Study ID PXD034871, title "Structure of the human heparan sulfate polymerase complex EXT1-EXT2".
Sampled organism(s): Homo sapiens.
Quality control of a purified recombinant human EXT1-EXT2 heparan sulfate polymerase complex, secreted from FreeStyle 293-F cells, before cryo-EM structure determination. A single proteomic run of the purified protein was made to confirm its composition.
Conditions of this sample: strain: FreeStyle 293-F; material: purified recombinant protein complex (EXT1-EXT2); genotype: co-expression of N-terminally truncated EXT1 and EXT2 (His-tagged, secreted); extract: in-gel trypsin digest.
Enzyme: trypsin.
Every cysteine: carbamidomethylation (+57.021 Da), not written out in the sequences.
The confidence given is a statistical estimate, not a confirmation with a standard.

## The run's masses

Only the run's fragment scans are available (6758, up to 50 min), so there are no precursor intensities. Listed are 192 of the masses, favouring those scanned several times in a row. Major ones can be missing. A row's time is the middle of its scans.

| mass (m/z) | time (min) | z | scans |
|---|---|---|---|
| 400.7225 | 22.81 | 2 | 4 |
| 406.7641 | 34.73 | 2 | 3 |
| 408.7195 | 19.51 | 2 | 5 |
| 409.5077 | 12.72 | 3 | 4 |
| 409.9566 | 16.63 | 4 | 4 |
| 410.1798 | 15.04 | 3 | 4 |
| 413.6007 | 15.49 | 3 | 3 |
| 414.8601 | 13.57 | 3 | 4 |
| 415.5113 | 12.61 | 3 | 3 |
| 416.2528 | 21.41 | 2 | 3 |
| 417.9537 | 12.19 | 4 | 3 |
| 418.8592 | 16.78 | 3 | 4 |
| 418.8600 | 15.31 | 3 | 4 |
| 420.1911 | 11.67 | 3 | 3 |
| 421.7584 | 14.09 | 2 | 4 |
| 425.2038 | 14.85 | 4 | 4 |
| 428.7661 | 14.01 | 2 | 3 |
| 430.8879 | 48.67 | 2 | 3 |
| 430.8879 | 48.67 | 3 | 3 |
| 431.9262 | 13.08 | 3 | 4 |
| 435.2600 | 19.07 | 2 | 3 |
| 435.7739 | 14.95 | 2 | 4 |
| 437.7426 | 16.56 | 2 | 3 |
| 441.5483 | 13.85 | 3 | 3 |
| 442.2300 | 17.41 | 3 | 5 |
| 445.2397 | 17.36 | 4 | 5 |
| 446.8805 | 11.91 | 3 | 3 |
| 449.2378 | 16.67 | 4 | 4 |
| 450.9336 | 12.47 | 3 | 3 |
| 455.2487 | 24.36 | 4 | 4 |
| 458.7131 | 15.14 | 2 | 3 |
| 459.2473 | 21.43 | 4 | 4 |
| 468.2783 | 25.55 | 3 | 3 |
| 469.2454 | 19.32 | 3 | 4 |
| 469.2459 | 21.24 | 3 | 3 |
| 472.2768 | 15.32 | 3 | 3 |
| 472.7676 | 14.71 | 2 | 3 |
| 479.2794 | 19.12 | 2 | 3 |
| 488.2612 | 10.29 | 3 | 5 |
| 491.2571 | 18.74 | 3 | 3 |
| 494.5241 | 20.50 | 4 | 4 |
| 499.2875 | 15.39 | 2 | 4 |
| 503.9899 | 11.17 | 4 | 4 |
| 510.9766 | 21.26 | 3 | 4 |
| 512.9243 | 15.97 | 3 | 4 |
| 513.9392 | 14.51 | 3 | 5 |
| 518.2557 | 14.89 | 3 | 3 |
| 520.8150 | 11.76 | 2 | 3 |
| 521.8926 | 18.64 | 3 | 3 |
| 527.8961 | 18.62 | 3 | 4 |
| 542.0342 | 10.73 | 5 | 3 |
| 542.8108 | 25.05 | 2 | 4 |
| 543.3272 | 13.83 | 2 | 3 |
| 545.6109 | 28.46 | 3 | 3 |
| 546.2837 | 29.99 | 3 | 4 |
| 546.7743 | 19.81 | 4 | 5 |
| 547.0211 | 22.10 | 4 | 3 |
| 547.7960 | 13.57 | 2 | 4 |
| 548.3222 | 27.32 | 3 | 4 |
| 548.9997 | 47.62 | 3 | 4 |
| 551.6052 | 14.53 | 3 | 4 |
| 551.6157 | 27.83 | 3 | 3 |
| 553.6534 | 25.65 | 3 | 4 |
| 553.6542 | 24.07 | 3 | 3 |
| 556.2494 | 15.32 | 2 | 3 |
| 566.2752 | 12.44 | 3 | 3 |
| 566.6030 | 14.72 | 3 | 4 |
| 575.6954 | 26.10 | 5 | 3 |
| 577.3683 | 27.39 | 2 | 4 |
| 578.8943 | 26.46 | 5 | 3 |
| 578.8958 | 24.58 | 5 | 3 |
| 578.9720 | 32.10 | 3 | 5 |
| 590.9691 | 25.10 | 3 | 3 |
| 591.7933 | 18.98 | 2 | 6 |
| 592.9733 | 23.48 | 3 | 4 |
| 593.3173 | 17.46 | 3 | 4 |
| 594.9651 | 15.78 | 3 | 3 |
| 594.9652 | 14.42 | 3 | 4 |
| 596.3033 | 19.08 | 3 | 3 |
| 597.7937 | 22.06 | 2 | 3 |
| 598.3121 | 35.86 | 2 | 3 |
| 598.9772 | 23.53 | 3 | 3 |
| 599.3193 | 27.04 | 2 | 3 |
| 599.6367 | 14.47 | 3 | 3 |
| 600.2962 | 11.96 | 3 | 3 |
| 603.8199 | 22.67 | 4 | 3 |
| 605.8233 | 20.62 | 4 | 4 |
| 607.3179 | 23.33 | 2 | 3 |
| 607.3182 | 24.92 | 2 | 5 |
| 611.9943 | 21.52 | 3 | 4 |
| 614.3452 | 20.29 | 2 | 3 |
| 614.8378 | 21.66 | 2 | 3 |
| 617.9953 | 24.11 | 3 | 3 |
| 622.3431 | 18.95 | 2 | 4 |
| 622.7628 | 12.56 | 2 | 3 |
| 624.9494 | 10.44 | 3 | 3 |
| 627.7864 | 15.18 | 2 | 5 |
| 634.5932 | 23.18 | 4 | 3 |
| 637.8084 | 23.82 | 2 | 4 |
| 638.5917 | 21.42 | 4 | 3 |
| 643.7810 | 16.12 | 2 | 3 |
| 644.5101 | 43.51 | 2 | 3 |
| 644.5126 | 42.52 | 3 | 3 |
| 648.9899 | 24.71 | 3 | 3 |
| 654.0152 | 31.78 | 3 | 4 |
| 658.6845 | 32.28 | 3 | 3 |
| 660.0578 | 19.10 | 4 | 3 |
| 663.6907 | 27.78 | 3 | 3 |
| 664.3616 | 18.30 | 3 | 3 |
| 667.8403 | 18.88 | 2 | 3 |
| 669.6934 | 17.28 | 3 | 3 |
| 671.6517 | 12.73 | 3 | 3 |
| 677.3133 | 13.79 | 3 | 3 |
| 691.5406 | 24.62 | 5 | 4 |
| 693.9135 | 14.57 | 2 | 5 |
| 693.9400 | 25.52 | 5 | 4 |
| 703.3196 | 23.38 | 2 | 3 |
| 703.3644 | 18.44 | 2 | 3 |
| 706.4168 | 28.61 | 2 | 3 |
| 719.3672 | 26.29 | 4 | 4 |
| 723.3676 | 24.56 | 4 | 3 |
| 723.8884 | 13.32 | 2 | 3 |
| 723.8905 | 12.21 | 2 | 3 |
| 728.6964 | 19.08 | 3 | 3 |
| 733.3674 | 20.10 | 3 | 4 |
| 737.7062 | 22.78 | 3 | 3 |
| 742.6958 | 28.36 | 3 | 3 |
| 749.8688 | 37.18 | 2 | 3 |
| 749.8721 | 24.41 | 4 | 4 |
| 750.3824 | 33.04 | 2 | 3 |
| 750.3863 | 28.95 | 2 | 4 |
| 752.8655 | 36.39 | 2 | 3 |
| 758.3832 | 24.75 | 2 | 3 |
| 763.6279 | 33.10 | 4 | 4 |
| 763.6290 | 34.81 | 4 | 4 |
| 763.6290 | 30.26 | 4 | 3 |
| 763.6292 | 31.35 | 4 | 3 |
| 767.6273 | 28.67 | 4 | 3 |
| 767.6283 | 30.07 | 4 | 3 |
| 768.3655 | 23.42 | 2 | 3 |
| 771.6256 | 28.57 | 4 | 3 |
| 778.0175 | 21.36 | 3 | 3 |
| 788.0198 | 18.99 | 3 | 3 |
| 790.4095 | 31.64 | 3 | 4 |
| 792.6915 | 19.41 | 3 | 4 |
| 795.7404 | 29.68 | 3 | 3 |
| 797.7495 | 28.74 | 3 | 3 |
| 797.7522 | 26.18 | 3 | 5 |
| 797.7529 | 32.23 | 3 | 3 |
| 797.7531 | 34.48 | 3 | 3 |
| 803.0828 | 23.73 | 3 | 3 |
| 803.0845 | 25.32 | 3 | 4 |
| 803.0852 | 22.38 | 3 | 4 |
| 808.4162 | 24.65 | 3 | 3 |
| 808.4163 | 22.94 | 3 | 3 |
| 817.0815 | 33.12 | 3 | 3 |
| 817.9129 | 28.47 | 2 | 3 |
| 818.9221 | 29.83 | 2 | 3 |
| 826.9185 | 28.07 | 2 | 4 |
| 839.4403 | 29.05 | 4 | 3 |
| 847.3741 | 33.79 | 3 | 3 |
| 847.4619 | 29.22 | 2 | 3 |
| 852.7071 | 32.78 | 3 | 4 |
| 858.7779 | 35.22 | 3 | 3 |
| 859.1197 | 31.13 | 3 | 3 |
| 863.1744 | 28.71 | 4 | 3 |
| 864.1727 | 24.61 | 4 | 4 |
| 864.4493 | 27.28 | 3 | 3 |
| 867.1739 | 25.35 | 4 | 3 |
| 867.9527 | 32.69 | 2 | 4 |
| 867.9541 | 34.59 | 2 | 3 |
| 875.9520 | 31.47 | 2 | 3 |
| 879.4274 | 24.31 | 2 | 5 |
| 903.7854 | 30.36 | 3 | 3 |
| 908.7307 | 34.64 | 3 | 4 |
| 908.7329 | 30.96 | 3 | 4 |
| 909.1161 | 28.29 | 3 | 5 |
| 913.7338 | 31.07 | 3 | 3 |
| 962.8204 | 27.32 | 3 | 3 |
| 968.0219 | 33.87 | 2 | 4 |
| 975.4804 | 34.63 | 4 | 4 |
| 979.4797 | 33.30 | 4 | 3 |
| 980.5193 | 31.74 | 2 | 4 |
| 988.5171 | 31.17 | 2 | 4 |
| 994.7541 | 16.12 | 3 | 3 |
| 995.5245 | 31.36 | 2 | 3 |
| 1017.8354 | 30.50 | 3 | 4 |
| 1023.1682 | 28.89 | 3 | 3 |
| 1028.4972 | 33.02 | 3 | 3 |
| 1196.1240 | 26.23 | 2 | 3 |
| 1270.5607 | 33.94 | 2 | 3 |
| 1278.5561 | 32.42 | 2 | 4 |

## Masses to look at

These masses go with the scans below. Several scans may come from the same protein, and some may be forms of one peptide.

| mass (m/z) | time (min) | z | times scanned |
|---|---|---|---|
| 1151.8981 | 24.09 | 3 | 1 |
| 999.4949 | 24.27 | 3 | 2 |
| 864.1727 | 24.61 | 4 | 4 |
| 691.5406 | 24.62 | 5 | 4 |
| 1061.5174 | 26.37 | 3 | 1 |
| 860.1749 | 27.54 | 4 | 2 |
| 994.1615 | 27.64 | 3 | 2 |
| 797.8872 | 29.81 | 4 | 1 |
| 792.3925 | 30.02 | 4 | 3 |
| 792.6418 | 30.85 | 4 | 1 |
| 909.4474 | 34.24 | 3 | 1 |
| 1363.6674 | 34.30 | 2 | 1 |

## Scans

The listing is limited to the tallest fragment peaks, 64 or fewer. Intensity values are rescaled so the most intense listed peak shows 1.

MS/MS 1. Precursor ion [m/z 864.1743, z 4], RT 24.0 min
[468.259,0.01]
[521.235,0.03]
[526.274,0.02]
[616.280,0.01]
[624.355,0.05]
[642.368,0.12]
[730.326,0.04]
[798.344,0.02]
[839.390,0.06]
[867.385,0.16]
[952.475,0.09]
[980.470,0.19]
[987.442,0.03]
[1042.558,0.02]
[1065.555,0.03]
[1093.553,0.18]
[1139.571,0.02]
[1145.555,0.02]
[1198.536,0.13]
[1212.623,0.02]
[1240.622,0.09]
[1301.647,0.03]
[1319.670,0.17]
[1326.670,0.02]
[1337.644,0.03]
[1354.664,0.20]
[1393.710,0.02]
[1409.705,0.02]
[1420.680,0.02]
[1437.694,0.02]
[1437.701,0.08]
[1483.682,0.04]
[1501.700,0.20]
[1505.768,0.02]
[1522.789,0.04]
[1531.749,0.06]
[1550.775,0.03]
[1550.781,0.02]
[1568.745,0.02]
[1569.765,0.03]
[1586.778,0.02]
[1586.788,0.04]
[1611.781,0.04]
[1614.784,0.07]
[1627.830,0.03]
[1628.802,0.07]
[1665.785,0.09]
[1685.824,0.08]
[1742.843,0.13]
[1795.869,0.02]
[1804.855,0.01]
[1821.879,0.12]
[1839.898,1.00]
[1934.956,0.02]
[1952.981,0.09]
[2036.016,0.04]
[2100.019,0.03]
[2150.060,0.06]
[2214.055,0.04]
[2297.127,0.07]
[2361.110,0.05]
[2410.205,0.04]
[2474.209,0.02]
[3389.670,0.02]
Fragment matches:
642.368 y5+
1042.558 y9+
1319.670 y11+
1531.749 y13+
1628.802 y14+
1685.824 y15+
1742.843 y16+
1839.898 y17+
1952.981 y18+
2100.019 y19+
2214.055 y20+
2361.110 y21+
2474.209 y22+
616.280 b5+
730.326 b6+
867.385 b7+
980.470 b8+
1093.553 b9+
1240.622 b10+
1354.664 b11+
1501.700 b12+
1614.784 b13+
526.274 y4-NH3+
624.355 y5-H2O+
1139.571 y10-NH3+
1611.781 y14-NH3+
1821.879 y17-H2O+
1934.956 y18-H2O+
2036.016 y19-CH4SO+
2150.060 y20-CH4SO+
2297.127 y21-CH4SO+
2410.205 y22-CH4SO+
1337.644 b11-NH3+
1437.701 b12-CH4SO+
1483.682 b12-H2O+
1550.781 b13-CH4SO+
839.390 a7+
952.475 a8+
1065.555 a9+
1212.623 a10+
1326.670 a11+
1586.788 a13+
468.259 DVPR internal
521.235 PGGPPD internal
Peptide matches:
  WDRGTNHLLFNM(ox)LPGGPPDYNTALDVPRDR - almost certain, 99%

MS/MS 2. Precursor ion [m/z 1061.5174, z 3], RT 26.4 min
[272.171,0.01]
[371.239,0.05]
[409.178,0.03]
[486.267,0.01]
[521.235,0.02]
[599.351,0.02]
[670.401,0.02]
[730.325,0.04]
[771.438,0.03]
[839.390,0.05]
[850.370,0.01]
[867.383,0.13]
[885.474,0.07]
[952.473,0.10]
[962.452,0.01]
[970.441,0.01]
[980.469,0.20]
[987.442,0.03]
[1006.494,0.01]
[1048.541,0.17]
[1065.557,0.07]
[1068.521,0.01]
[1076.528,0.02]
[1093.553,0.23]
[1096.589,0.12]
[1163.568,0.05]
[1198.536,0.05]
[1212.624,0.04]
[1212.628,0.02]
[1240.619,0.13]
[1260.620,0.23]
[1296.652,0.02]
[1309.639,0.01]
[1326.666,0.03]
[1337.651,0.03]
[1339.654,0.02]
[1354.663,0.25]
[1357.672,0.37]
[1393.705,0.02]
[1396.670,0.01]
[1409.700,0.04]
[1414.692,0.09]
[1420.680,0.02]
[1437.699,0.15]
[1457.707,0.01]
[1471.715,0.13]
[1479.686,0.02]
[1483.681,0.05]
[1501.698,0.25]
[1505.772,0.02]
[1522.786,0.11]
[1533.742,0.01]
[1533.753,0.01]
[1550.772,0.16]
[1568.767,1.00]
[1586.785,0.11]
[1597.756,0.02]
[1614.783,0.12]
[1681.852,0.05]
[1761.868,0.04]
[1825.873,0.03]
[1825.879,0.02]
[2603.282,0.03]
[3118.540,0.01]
Against scan 1, the neutral mass is about 271.14 Da lighter. Recurring here: that scan's b6+, b7+, b8+, b9+, b10+, b11+, b12+ and b13+. Moved by the same mass: that scan's y5+ to 371.239 (y3+ here), y9+ to 771.438 (y7+ here), y11+ to 1048.541 (y9+ here), y13+ to 1260.620 (y11+ here), y14+ to 1357.672 (y12+ here).
Fragment matches:
272.171 y2+
371.239 y3+
486.267 y4+
599.351 y5+
771.438 y7+
885.474 y8+
1048.541 y9+
1163.568 y10+
1260.620 y11+
1357.672 y12+
1414.692 y13+
1471.715 y14+
1568.767 y15+
1681.852 y16+
730.325 b6+
867.383 b7+
980.469 b8+
1093.553 b9+
1240.619 b10+
1354.663 b11+
1501.698 b12+
1614.783 b13+
1825.879 b16+
1339.654 y12-H2O+
962.452 b8-H2O+
1076.528 b9-NH3+
1437.699 b12-CH4SO+
1483.681 b12-H2O+
1597.756 b13-NH3+
839.390 a7+
952.473 a8+
1065.557 a9+
1212.624 a10+
1326.666 a11+
1586.785 a13+
521.235 PGGPPD internal
Peptide matches:
  WDRGTNHLLFNM(ox)LPGGPPDYNTALDVPR - almost certain, 99%

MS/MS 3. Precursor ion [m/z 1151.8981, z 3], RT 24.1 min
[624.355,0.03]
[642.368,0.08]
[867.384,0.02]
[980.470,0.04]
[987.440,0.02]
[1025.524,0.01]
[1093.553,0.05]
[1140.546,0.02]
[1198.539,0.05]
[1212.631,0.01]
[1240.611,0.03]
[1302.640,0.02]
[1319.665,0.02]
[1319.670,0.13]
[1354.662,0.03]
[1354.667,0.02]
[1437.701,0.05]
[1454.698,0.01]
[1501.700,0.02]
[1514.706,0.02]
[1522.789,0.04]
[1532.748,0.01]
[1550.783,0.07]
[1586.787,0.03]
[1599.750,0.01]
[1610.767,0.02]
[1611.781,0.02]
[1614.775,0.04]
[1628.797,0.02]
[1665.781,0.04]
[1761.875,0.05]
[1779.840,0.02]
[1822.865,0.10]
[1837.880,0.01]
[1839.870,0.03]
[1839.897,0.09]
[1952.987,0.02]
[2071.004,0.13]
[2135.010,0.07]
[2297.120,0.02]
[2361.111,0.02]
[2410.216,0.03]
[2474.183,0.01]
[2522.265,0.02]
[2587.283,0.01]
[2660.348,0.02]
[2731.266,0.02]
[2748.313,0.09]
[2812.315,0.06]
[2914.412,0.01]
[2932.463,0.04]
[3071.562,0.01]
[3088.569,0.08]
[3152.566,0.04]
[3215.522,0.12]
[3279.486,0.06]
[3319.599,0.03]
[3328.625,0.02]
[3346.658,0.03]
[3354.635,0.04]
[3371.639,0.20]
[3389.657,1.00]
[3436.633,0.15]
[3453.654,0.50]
Same neutral mass as scan 1, in a different charge state and at about the same time. The peaks in common include that scan's b12+, b13+, y5+, y11+, y14+, y17+, y18+ and y21+.
Fragment matches:
642.368 y5+
1319.670 y11+
1628.797 y14+
1839.897 y17+
1952.987 y18+
2361.111 y21+
2587.283 y23+
3152.566 y28+
867.384 b7+
980.470 b8+
1093.553 b9+
1240.611 b10+
1354.667 b11+
1501.700 b12+
1614.775 b13+
2135.010 b19+
2812.315 b25+
624.355 y5-H2O+
1302.640 y11-NH3+
1611.781 y14-NH3+
1822.865 y17-NH3+
2297.120 y21-CH4SO+
2410.216 y22-CH4SO+
2660.348 y24-CH4SO+
2932.463 y27-CH4SO+
3088.569 y28-CH4SO+
1437.701 b12-CH4SO+
1550.783 b13-CH4SO+
1761.875 b16-CH4SO+
2071.004 b19-CH4SO+
1140.546 b20-H2O++
2748.313 b25-CH4SO+
1212.631 a10+
1586.787 a13+
3453.654 precursor+
Peptide matches:
  WDRGTNHLLFNM(ox)LPGGPPDYNTALDVPRDR - highly likely, 90%

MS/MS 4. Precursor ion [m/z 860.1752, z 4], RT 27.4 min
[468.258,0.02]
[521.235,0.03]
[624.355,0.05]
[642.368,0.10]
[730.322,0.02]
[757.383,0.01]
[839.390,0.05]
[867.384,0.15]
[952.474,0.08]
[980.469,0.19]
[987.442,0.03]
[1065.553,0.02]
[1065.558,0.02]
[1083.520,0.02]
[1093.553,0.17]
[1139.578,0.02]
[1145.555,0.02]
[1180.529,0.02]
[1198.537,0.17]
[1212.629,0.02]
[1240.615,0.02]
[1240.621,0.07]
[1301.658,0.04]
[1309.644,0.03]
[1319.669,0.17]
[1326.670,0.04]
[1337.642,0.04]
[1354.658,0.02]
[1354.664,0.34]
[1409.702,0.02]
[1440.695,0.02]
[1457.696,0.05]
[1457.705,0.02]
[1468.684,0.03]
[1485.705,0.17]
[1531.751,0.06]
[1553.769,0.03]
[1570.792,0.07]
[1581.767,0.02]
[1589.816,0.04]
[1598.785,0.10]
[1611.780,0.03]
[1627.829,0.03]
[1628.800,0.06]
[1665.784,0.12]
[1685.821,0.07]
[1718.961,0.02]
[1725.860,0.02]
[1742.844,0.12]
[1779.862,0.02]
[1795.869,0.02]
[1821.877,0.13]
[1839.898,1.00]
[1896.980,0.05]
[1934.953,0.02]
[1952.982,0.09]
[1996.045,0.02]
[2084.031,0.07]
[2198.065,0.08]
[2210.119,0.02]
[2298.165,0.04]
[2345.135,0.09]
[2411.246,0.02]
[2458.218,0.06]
Relative to scan 1, the neutral mass is about 16.00 Da lighter. The peaks in common include scan 1's y5+, y11+, y13+, y14+, y15+, y16+, y17+ and y18+. Shifted by that mass: that scan's b12+ to 1485.705, b13+ to 1598.785, y19+ to 2084.031, y20+ to 2198.065, y21+ to 2345.135.
Fragment matches:
642.368 y5+
1319.669 y11+
1531.751 y13+
1628.800 y14+
1685.821 y15+
1742.844 y16+
1839.898 y17+
1952.982 y18+
2084.031 y19+
2198.065 y20+
2345.135 y21+
2458.218 y22+
730.322 b6+
867.384 b7+
980.469 b8+
1093.553 b9+
1240.621 b10+
1354.664 b11+
1485.705 b12+
1598.785 b13+
624.355 y5-H2O+
1139.578 y10-NH3+
1301.658 y11-H2O+
1611.780 y14-NH3+
1821.877 y17-H2O+
1337.642 b11-NH3+
1468.684 b12-NH3+
1581.767 b13-NH3+
839.390 a7+
952.474 a8+
1065.558 a9+
1212.629 a10+
1326.670 a11+
1457.705 a12+
1570.792 a13+
468.258 DVPR internal
521.235 PGGPPD internal
Peptide matches:
  WDRGTNHLLFNMLPGGPPDYNTALDVPRDR - almost certain, 99%

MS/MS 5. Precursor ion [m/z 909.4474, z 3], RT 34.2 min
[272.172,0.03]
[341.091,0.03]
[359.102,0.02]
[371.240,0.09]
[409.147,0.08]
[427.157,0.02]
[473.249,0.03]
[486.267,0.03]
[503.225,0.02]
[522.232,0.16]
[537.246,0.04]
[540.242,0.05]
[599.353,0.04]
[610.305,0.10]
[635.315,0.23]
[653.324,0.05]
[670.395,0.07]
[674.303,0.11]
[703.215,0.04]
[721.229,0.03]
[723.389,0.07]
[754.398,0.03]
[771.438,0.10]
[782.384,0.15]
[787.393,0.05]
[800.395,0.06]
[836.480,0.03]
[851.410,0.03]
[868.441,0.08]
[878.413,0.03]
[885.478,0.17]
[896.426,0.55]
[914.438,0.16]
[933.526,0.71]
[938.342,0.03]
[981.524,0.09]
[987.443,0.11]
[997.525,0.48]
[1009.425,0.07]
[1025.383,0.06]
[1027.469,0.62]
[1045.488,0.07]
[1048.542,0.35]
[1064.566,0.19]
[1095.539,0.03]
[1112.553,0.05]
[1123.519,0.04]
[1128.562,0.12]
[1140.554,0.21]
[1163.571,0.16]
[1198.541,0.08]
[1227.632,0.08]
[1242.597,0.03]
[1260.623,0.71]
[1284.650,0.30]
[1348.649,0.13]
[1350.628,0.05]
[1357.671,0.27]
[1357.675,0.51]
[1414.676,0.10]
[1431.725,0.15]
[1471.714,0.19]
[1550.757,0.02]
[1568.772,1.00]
Relative to scan 2, this peptide measures about 456.21 Da lighter. The peaks in common include scan 2's y7+, y8+, y9+, y10+, y11+, y12+, y14+ and y15+.
Fragment matches:
272.172 y2+
371.240 y3+
486.267 y4+
599.353 y5+
670.395 y6+
771.438 y7+
885.478 y8+
1048.542 y9+
1163.571 y10+
1260.623 y11+
1357.675 y12+
1471.714 y14+
1568.772 y15+
914.438 b8+
782.384 b15++
1550.757 y15-H2O+
409.147 b4-NH3+
522.232 b5-NH3+
635.315 b6-NH3+
896.426 b8-H2O+
1027.469 b9-H2O+
1140.554 b10-H2O+
Peptide matches:
  GTNH(ox)LLFN(deam)MLPGGPPDYNTALDVPR - almost certain, 99%

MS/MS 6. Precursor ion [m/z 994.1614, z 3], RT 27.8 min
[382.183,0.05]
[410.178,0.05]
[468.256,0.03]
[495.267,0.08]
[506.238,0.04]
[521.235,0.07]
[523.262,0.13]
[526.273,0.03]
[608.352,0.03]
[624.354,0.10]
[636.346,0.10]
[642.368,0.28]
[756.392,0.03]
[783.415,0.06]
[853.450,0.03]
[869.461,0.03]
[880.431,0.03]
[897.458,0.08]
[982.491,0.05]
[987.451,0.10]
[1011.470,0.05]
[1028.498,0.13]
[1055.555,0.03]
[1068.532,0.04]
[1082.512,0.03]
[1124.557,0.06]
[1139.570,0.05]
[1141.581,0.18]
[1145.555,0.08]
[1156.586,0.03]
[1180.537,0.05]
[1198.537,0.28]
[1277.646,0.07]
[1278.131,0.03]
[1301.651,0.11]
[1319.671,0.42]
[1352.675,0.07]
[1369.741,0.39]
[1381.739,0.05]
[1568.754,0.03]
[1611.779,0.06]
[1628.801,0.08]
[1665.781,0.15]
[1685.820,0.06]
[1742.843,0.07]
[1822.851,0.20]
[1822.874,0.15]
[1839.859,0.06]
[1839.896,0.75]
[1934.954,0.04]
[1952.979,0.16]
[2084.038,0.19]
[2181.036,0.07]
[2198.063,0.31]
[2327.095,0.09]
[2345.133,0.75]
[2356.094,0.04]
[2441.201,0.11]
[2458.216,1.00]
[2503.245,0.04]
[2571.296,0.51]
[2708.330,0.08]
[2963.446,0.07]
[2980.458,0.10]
Against scan 4, this peptide measures about 457.21 Da lighter. The peaks in common include that scan's y15+, y16+, y17+, y18+, y19+, y20+, y21+ and y22+. Moved by the same mass: that scan's b7+ to 410.178 (b4+ here), b8+ to 523.262 (b5+ here), b9+ to 636.346 (b6+ here), b10+ to 783.415 (b7+ here), b11+ to 897.458 (b8+ here).
Fragment matches:
642.368 y5+
1319.671 y11+
1628.801 y14+
1685.820 y15+
1742.843 y16+
1839.896 y17+
1952.979 y18+
2084.038 y19+
2198.063 y20+
2345.133 y21+
2458.216 y22+
2571.296 y23+
410.178 b4+
523.262 b5+
636.346 b6+
783.415 b7+
897.458 b8+
1028.498 b9+
1141.581 b10+
1352.675 b13+
526.273 y4-NH3+
624.354 y5-H2O+
853.450 y7-NH3+
1139.570 y10-NH3+
1301.651 y11-H2O+
1611.779 y14-NH3+
1822.874 y17-NH3+
1934.954 y18-H2O+
2181.036 y20-NH3+
2441.201 y22-NH3+
506.238 b5-NH3+
880.431 b8-NH3+
1011.470 b9-NH3+
1124.557 b10-NH3+
1277.646 b12-H2O+
382.183 a4+
495.267 a5+
608.352 a6+
869.461 a8+
2980.458 precursor+
468.256 DVPR internal
521.235 PGGPPD internal
Peptide matches:
  GTNHLLFNMLPGGPPDYNTALDVPRDR - almost certain, 99%

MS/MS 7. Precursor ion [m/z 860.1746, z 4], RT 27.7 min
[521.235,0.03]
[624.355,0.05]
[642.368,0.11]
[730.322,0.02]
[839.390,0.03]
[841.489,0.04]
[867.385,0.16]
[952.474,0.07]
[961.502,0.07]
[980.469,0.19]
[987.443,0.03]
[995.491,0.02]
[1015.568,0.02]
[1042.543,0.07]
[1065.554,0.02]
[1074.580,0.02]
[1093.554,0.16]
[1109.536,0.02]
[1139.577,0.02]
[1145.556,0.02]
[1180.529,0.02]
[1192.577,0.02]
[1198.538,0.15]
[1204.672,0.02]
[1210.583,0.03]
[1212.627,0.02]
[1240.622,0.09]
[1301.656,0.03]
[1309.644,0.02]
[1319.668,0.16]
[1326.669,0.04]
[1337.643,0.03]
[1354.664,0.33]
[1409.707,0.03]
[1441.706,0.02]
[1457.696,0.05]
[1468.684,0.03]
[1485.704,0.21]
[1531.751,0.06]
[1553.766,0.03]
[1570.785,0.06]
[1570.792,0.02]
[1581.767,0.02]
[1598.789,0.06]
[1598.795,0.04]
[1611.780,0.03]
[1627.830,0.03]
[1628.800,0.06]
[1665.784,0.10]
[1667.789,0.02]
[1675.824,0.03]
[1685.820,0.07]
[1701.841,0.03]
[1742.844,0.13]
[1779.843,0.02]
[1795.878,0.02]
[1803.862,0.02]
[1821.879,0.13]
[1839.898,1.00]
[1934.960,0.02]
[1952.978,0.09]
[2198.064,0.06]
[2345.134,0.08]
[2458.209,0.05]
Same precursor as scan 4 and at about the same time. The peaks in common include that scan's y14+, y15+, y16+, y17+, y18+, y20+, y21+ and y22+.
Fragment matches:
642.368 y5+
1319.668 y11+
1531.751 y13+
1628.800 y14+
1685.820 y15+
1742.844 y16+
1839.898 y17+
1952.978 y18+
2198.064 y20+
2345.134 y21+
2458.209 y22+
730.322 b6+
867.385 b7+
980.469 b8+
1093.554 b9+
1240.622 b10+
1354.664 b11+
1485.704 b12+
1598.789 b13+
624.355 y5-H2O+
1139.577 y10-NH3+
1301.656 y11-H2O+
1611.780 y14-NH3+
1821.879 y17-H2O+
1934.960 y18-H2O+
1337.643 b11-NH3+
1468.684 b12-NH3+
1581.767 b13-NH3+
839.390 a7+
952.474 a8+
1065.554 a9+
1212.627 a10+
1326.669 a11+
1570.792 a13+
521.235 PGGPPD internal
Peptide matches:
  WDRGTNHLLFNMLPGGPPDYNTALDVPRDR - almost certain, 99%

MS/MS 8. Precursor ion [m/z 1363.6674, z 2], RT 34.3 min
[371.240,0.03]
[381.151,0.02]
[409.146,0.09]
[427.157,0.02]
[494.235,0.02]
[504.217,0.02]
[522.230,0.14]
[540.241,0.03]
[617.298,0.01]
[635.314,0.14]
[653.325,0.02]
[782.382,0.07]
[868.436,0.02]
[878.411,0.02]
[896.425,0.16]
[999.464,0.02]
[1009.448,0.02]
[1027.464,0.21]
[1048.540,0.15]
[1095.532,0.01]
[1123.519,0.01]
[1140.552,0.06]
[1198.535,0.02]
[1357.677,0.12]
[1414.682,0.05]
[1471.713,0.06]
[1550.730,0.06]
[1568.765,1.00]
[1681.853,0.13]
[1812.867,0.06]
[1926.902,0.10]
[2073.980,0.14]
Fragment matches:
371.240 y3+
1048.540 y9+
1357.677 y12+
1414.682 y13+
1471.713 y14+
1568.765 y15+
1681.853 y16+
1812.867 y17+
1926.902 y18+
2073.980 y19+
868.436 y8-NH3+
1550.730 y15-H2O+
409.146 b4-NH3+
522.230 b5-NH3+
635.314 b6-NH3+
782.382 b7-NH3+
896.425 b8-NH3+
1027.464 b9-NH3+
1140.552 b10-NH3+
Peptide matches:
  GTNH(ox)LLFNMLPGGPPDYNTALDVPR via the M+1 peak - highly likely, 85%

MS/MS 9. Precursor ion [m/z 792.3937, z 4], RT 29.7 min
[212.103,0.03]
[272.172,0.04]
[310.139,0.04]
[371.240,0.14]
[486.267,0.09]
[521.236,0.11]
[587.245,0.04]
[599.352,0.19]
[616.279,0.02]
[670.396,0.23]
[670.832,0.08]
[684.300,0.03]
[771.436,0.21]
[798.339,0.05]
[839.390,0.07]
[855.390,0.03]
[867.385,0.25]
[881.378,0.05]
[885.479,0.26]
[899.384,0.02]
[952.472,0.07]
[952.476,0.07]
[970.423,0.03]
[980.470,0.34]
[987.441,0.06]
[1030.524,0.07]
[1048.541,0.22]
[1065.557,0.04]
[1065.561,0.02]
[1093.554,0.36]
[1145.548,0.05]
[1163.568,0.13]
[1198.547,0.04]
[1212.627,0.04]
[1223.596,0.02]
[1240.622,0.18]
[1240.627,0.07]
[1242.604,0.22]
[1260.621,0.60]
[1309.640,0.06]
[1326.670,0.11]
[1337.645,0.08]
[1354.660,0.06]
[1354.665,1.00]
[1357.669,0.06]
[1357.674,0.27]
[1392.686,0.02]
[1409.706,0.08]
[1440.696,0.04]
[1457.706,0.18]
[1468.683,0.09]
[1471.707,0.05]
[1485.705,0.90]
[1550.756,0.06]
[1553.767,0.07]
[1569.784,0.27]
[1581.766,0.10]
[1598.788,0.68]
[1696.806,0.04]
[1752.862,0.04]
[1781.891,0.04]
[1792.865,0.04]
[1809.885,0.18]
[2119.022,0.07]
Against scan 2, this peptide measures about 15.98 Da lighter. Shared peaks include scan 2's y5+, y7+, y8+, y9+, y10+, y11+, y12+ and y14+. Moved by the same mass: scan 2's b12+ to 1485.705, b13+ to 1598.788, b16+ to 1809.885.
Fragment matches:
272.172 y2+
371.240 y3+
486.267 y4+
599.352 y5+
771.436 y7+
885.479 y8+
1048.541 y9+
1163.568 y10+
1260.621 y11+
1357.674 y12+
1471.707 y14+
1326.670 y24++
616.279 b5+
867.385 b7+
980.470 b8+
1093.554 b9+
1240.622 b10+
1354.665 b11+
1485.705 b12+
1598.788 b13+
1752.862 b15+
1809.885 b16+
2119.022 b19+
1030.524 y9-H2O+
1145.548 y10-H2O+
1242.604 y11-H2O+
670.832 y12-NH3++
1550.756 y15-H2O+
1223.596 b10-NH3+
1337.645 b11-NH3+
1468.683 b12-NH3+
1581.766 b13-NH3+
1792.865 b16-NH3+
839.390 a7+
952.476 a8+
1065.557 a9+
1212.627 a10+
1457.706 a12+
1781.891 a16+
212.103 PGG internal
310.139 PPD internal
521.236 PGGPPD internal
587.245 PPDYN internal
Peptide matches:
  WDRGTNHLLFNMLPGGPPDYNTALDVPR - almost certain, 99%

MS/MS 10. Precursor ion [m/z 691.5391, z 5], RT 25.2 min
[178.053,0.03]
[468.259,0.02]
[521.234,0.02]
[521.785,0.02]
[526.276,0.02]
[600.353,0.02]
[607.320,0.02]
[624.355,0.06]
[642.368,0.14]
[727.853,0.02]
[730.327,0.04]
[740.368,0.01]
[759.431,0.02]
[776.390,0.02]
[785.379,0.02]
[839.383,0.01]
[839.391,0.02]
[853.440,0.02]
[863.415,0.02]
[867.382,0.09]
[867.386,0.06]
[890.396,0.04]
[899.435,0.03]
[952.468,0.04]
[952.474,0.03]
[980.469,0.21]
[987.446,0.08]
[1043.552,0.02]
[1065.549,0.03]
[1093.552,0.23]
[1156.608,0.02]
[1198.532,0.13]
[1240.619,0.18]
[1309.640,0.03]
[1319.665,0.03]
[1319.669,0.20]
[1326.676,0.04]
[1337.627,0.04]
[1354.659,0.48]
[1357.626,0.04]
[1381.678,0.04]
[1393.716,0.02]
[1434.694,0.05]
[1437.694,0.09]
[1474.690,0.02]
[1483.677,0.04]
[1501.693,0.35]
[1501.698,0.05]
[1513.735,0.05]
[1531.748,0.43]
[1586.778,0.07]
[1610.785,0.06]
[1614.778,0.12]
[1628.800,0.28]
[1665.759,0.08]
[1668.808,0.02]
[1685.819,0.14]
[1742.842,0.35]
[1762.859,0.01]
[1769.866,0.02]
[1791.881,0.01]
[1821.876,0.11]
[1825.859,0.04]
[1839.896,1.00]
Same neutral mass as scan 1, in a different charge state. The peaks in common include that scan's b13+, y5+, y11+, y13+, y14+, y15+, y16+ and y17+.
Fragment matches:
642.368 y5+
521.785 y9++
1156.608 y10+
1319.669 y11+
1434.694 y12+
1531.748 y13+
1628.800 y14+
1685.819 y15+
1742.842 y16+
1839.896 y17+
730.327 b6+
867.386 b7+
980.469 b8+
1093.552 b9+
1240.619 b10+
1354.659 b11+
1501.698 b12+
1614.778 b13+
526.276 y4-NH3+
624.355 y5-H2O+
740.368 y6-NH3+
1513.735 y13-H2O+
1610.785 y14-H2O+
1668.808 y15-NH3+
863.415 y16-NH3++
1821.876 y17-H2O+
1337.627 b11-NH3+
1437.694 b12-CH4SO+
1483.677 b12-H2O+
839.391 a7+
952.474 a8+
1326.676 a11+
1586.778 a13+
468.259 DVPR internal
521.234 PGGPPD internal
Peptide matches:
  WDRGTNHLLFNM(ox)LPGGPPDYNTALDVPRDR - almost certain, 99%

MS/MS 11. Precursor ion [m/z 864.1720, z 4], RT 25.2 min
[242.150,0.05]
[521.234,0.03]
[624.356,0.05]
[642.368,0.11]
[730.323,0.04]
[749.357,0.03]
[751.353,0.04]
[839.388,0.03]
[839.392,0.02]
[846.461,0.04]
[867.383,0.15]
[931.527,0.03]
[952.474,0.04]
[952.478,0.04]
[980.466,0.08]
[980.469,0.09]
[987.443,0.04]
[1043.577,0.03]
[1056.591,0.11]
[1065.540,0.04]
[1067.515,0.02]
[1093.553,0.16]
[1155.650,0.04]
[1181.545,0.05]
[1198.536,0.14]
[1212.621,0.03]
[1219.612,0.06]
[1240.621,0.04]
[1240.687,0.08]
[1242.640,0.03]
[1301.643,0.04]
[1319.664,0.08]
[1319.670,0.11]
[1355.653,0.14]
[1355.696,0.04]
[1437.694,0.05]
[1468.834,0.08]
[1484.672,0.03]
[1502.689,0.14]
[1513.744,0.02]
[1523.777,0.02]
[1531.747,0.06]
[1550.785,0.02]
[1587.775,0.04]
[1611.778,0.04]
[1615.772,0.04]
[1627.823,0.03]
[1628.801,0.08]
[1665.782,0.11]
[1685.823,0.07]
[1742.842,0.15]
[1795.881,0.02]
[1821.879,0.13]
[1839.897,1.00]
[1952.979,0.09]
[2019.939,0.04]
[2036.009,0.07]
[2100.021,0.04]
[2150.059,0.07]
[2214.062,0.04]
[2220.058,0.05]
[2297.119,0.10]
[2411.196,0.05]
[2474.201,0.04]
The same neutral mass as scan 10, at another charge and at about the same time. Recurring here: scan 10's b10+, y5+, y11+, y13+, y14+, y15+, y16+ and y17+.
Fragment matches:
642.368 y5+
1319.670 y11+
1531.747 y13+
1628.801 y14+
1685.823 y15+
1742.842 y16+
1839.897 y17+
1952.979 y18+
2100.021 y19+
2214.062 y20+
2474.201 y22+
730.323 b6+
867.383 b7+
980.469 b8+
1093.553 b9+
1240.621 b10+
751.353 b12++
624.356 y5-H2O+
1513.744 y13-H2O+
1611.778 y14-NH3+
1821.879 y17-H2O+
2036.009 y19-CH4SO+
2150.059 y20-CH4SO+
2297.119 y21-CH4SO+
1437.694 b12-CH4SO+
1484.672 b12-NH3+
1550.785 b13-CH4SO+
839.392 a7+
952.474 a8+
1212.621 a10+
521.234 PGGPPD internal
Peptide matches:
  WDRGTNHLLFNM(ox)LPGGPPDYNTALDVPRDR - highly likely, 90%

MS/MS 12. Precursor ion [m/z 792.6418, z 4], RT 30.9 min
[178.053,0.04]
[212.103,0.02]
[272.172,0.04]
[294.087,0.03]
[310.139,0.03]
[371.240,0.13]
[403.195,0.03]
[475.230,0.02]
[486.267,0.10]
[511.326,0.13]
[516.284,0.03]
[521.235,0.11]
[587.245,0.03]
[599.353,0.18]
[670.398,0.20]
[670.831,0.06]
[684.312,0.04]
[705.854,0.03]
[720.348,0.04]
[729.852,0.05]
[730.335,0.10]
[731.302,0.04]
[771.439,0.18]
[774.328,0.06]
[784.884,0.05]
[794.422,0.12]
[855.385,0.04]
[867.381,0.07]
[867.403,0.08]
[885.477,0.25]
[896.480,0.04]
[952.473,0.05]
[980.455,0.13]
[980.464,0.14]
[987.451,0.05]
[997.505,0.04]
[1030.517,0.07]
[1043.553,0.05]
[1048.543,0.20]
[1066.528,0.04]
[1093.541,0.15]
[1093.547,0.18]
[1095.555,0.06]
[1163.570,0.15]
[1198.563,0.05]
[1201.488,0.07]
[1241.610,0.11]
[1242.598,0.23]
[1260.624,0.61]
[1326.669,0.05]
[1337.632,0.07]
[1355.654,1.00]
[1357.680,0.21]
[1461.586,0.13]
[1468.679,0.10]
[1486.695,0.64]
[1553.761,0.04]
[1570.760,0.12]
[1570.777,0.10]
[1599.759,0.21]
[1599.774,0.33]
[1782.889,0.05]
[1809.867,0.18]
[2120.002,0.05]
Relative to scan 9, this peptide measures about 0.99 Da heavier. The peaks in common include scan 9's y4+, y5+, y7+, y8+, y9+, y10+, y11+ and y12+. Shifted by that mass: that scan's b11+ to 1355.654, b12+ to 1486.695, b13+ to 1599.774, b19+ to 2120.002.
Fragment matches:
272.172 y2+
371.240 y3+
486.267 y4+
599.353 y5+
670.398 y6+
771.439 y7+
885.477 y8+
1048.543 y9+
1163.570 y10+
1260.624 y11+
1357.680 y12+
784.884 y15++
730.335 b6+
867.381 b7+
980.464 b8+
1093.547 b9+
1355.654 b11+
1486.695 b12+
1599.774 b13+
2120.002 b19+
1030.517 y9-H2O+
1242.598 y11-H2O+
670.831 y12-NH3++
1337.632 b11-H2O+
1468.679 b12-H2O+
952.473 a8+
212.103 PGG internal
310.139 PPD internal
521.235 PGGPPD internal
587.245 PPDYN internal
Peptide matches:
  WDRGTNHLLFN(deam)MLPGGPPDYNTALDVPR - more likely than not, 65%
  WDRGTNHLLFNMLPGGPPDYNTALDVPR via the M+1 peak - less likely, 25%
Deamidation and a 13C precursor both add about 1 Da.

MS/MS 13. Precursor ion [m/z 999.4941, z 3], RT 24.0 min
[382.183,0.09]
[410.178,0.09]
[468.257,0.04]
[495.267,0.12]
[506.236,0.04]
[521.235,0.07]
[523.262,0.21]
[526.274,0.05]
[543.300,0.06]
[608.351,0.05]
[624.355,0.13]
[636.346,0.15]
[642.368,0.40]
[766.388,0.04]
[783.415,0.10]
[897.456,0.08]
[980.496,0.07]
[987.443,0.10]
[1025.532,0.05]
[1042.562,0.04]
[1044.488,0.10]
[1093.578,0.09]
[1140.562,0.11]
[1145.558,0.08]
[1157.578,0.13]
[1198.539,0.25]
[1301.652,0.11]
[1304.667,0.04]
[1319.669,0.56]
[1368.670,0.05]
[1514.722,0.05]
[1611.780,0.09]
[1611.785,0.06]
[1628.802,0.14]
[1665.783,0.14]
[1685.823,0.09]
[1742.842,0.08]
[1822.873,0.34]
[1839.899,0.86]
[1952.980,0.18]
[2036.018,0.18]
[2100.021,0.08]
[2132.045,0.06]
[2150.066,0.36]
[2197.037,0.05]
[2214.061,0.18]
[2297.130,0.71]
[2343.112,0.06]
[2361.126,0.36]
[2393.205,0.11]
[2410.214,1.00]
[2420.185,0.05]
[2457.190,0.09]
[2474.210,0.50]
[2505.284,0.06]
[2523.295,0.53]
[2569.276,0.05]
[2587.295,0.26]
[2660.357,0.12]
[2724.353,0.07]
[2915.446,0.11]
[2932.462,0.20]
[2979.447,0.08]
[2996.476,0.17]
Relative to scan 6, the neutral mass is about 16.00 Da heavier. The peaks in common include that scan's b8+, y5+, y11+, y14+, y15+, y16+, y17+ and y18+. Shifted by that mass: that scan's b9+ to 1044.488, b10+ to 1157.578, b13+ to 1368.670, y19+ to 2100.021, y20+ to 2214.061.
Fragment matches:
543.300 y4+
642.368 y5+
1042.562 y9+
1319.669 y11+
1628.802 y14+
1685.823 y15+
1742.842 y16+
1839.899 y17+
1952.980 y18+
2100.021 y19+
2214.061 y20+
2361.126 y21+
2474.210 y22+
2587.295 y23+
2724.353 y24+
410.178 b4+
523.262 b5+
636.346 b6+
783.415 b7+
897.456 b8+
1044.488 b9+
1157.578 b10+
1368.670 b13+
526.274 y4-NH3+
624.355 y5-H2O+
1025.532 y9-NH3+
1301.652 y11-H2O+
1514.722 y13-NH3+
1611.780 y14-NH3+
2036.018 y19-CH4SO+
2150.066 y20-CH4SO+
2197.037 y20-NH3+
2297.130 y21-CH4SO+
2343.112 y21-H2O+
2410.214 y22-CH4SO+
2457.190 y22-NH3+
2523.295 y23-CH4SO+
2569.276 y23-H2O+
2660.357 y24-CH4SO+
506.236 b5-NH3+
980.496 b9-CH4SO+
1093.578 b10-CH4SO+
1304.667 b13-CH4SO+
382.183 a4+
495.267 a5+
608.351 a6+
2996.476 precursor+
468.257 DVPR internal
521.235 PGGPPD internal
Peptide matches:
  GTNHLLFNM(ox)LPGGPPDYNTALDVPRDR - almost certain, 99%

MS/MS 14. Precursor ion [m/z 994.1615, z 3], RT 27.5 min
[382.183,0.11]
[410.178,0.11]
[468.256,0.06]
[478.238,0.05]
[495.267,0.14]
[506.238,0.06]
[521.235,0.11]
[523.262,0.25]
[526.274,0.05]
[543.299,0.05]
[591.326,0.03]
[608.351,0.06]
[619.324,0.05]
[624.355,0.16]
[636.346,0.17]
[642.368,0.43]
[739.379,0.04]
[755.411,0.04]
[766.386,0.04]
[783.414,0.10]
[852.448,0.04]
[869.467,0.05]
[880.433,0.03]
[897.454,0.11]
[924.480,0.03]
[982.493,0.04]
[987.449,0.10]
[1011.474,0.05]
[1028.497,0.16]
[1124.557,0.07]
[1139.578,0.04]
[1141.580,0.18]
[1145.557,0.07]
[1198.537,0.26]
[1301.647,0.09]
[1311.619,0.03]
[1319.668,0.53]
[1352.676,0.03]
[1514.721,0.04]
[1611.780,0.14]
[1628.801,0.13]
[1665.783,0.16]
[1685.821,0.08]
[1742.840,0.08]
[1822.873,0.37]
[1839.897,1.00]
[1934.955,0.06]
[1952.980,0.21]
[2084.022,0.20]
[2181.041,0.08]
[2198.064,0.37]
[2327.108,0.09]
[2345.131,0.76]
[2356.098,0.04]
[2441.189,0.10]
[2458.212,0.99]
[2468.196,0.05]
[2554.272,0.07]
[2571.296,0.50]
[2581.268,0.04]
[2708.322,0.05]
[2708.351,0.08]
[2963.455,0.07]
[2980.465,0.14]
Same precursor as scan 6 and at about the same time. Recurring here: scan 6's y16+, y17+, y18+, y19+, y20+, y21+, y22+ and y23+.
Fragment matches:
543.299 y4+
642.368 y5+
1319.668 y11+
1628.801 y14+
1685.821 y15+
1742.840 y16+
1839.897 y17+
1952.980 y18+
2084.022 y19+
2198.064 y20+
2345.131 y21+
2458.212 y22+
2571.296 y23+
2708.351 y24+
410.178 b4+
523.262 b5+
636.346 b6+
783.414 b7+
897.454 b8+
1028.497 b9+
1141.580 b10+
1352.676 b13+
526.274 y4-NH3+
624.355 y5-H2O+
739.379 y6-H2O+
924.480 y8-NH3+
1139.578 y10-NH3+
1301.647 y11-H2O+
1514.721 y13-NH3+
1611.780 y14-NH3+
1822.873 y17-NH3+
1934.955 y18-H2O+
2181.041 y20-NH3+
2327.108 y21-H2O+
2441.189 y22-NH3+
2554.272 y23-NH3+
506.238 b5-NH3+
619.324 b6-NH3+
880.433 b8-NH3+
1011.474 b9-NH3+
1124.557 b10-NH3+
382.183 a4+
495.267 a5+
608.351 a6+
869.467 a8+
2980.465 precursor+
468.256 DVPR internal
521.235 PGGPPD internal
Peptide matches:
  GTNHLLFNMLPGGPPDYNTALDVPRDR - almost certain, 99%

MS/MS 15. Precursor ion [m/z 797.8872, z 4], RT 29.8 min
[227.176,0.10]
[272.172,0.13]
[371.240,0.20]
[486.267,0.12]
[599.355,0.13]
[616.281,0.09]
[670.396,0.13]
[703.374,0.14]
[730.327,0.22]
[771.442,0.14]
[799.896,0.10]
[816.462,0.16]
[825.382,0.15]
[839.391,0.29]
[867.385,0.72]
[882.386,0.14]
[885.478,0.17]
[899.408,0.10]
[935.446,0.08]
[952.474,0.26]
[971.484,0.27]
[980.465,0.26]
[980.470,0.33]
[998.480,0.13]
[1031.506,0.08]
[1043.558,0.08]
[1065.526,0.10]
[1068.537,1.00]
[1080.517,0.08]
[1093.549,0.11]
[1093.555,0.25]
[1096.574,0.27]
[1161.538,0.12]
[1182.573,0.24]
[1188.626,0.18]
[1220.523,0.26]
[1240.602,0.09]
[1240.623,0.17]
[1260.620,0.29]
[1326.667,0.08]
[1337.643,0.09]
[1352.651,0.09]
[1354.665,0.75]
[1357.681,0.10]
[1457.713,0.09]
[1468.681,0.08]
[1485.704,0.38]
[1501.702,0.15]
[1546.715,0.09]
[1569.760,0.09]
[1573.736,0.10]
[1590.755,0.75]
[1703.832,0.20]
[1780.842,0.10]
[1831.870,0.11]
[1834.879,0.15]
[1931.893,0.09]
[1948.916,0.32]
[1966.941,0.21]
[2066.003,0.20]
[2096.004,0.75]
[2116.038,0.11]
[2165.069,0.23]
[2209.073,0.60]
Fragment matches: nothing assigned
Peptide matches: no peptide assigned

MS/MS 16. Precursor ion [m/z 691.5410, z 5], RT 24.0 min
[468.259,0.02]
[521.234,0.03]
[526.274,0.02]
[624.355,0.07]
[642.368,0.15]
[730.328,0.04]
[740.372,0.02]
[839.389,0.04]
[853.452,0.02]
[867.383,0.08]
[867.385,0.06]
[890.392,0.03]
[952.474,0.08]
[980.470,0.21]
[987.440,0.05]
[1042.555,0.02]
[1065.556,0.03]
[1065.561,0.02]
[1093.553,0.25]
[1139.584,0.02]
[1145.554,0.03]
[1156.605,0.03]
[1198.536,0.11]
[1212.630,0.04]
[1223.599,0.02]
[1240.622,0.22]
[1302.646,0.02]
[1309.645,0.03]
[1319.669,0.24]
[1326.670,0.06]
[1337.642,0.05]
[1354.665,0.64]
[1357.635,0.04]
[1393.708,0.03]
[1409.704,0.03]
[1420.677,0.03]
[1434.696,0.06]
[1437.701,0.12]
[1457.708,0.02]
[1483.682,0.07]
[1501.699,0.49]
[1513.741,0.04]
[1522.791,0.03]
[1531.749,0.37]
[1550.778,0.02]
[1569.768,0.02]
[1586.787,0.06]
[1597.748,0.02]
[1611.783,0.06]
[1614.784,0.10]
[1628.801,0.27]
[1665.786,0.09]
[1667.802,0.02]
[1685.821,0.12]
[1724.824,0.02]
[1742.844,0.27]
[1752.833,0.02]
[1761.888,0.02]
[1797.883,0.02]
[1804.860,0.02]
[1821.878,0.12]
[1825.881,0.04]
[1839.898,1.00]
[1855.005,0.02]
The same neutral mass as scan 1, in a different charge state and at about the same time. The peaks in common include that scan's y5+, y9+, y11+, y13+, y14+, y15+, y16+ and y17+.
Fragment matches:
642.368 y5+
1042.555 y9+
1156.605 y10+
1319.669 y11+
1434.696 y12+
1531.749 y13+
1628.801 y14+
1685.821 y15+
1742.844 y16+
1839.898 y17+
730.328 b6+
867.385 b7+
980.470 b8+
1093.553 b9+
1240.622 b10+
1354.665 b11+
1501.699 b12+
1614.784 b13+
1825.881 b16+
526.274 y4-NH3+
624.355 y5-H2O+
740.372 y6-NH3+
853.452 y7-NH3+
1139.584 y10-NH3+
1302.646 y11-NH3+
1513.741 y13-H2O+
1611.783 y14-NH3+
1667.802 y15-H2O+
1724.824 y16-H2O+
1821.878 y17-H2O+
1223.599 b10-NH3+
1337.642 b11-NH3+
1437.701 b12-CH4SO+
1483.682 b12-H2O+
1550.778 b13-CH4SO+
1597.748 b13-NH3+
1761.888 b16-CH4SO+
839.389 a7+
952.474 a8+
1065.561 a9+
1212.630 a10+
1326.670 a11+
1586.787 a13+
1797.883 a16+
468.259 DVPR internal
521.234 PGGPPD internal
Peptide matches:
  WDRGTNHLLFNM(ox)LPGGPPDYNTALDVPRDR - almost certain, 99%

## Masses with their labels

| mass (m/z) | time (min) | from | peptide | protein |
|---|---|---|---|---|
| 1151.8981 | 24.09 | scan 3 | WDRGTNHLLFNM(ox)LPGGPPDYNTALDVPRDR | EXT2 |
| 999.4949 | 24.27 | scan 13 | GTNHLLFNM(ox)LPGGPPDYNTALDVPRDR | EXT2 |
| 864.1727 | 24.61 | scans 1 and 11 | WDRGTNHLLFNM(ox)LPGGPPDYNTALDVPRDR | EXT2 |
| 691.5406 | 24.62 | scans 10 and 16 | WDRGTNHLLFNM(ox)LPGGPPDYNTALDVPRDR | EXT2 |
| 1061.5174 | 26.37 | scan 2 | WDRGTNHLLFNM(ox)LPGGPPDYNTALDVPR | EXT2 |
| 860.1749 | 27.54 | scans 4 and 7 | WDRGTNHLLFNMLPGGPPDYNTALDVPRDR | EXT2 |
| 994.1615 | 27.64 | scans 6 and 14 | GTNHLLFNMLPGGPPDYNTALDVPRDR | EXT2 |
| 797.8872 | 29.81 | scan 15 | not assigned | - |
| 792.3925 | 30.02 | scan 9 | WDRGTNHLLFNMLPGGPPDYNTALDVPR | EXT2 |
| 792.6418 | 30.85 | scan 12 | WDRGTNHLLFN(deam)MLPGGPPDYNTALDVPR (uncertain) | EXT2 |
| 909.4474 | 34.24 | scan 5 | GTNH(ox)LLFN(deam)MLPGGPPDYNTALDVPR | EXT2 |
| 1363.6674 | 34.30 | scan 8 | GTNH(ox)LLFNMLPGGPPDYNTALDVPR via the M+1 peak | EXT2 |

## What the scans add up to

- Scans 1, 2, 3, 4, 5, 6, 7, 8, 9, 10, 11, 12, 13, 14 and 16: 4 peptides of Exostosin-2 (EXT2, Q93063). These scans cover residues 180-209 of its 718 residues.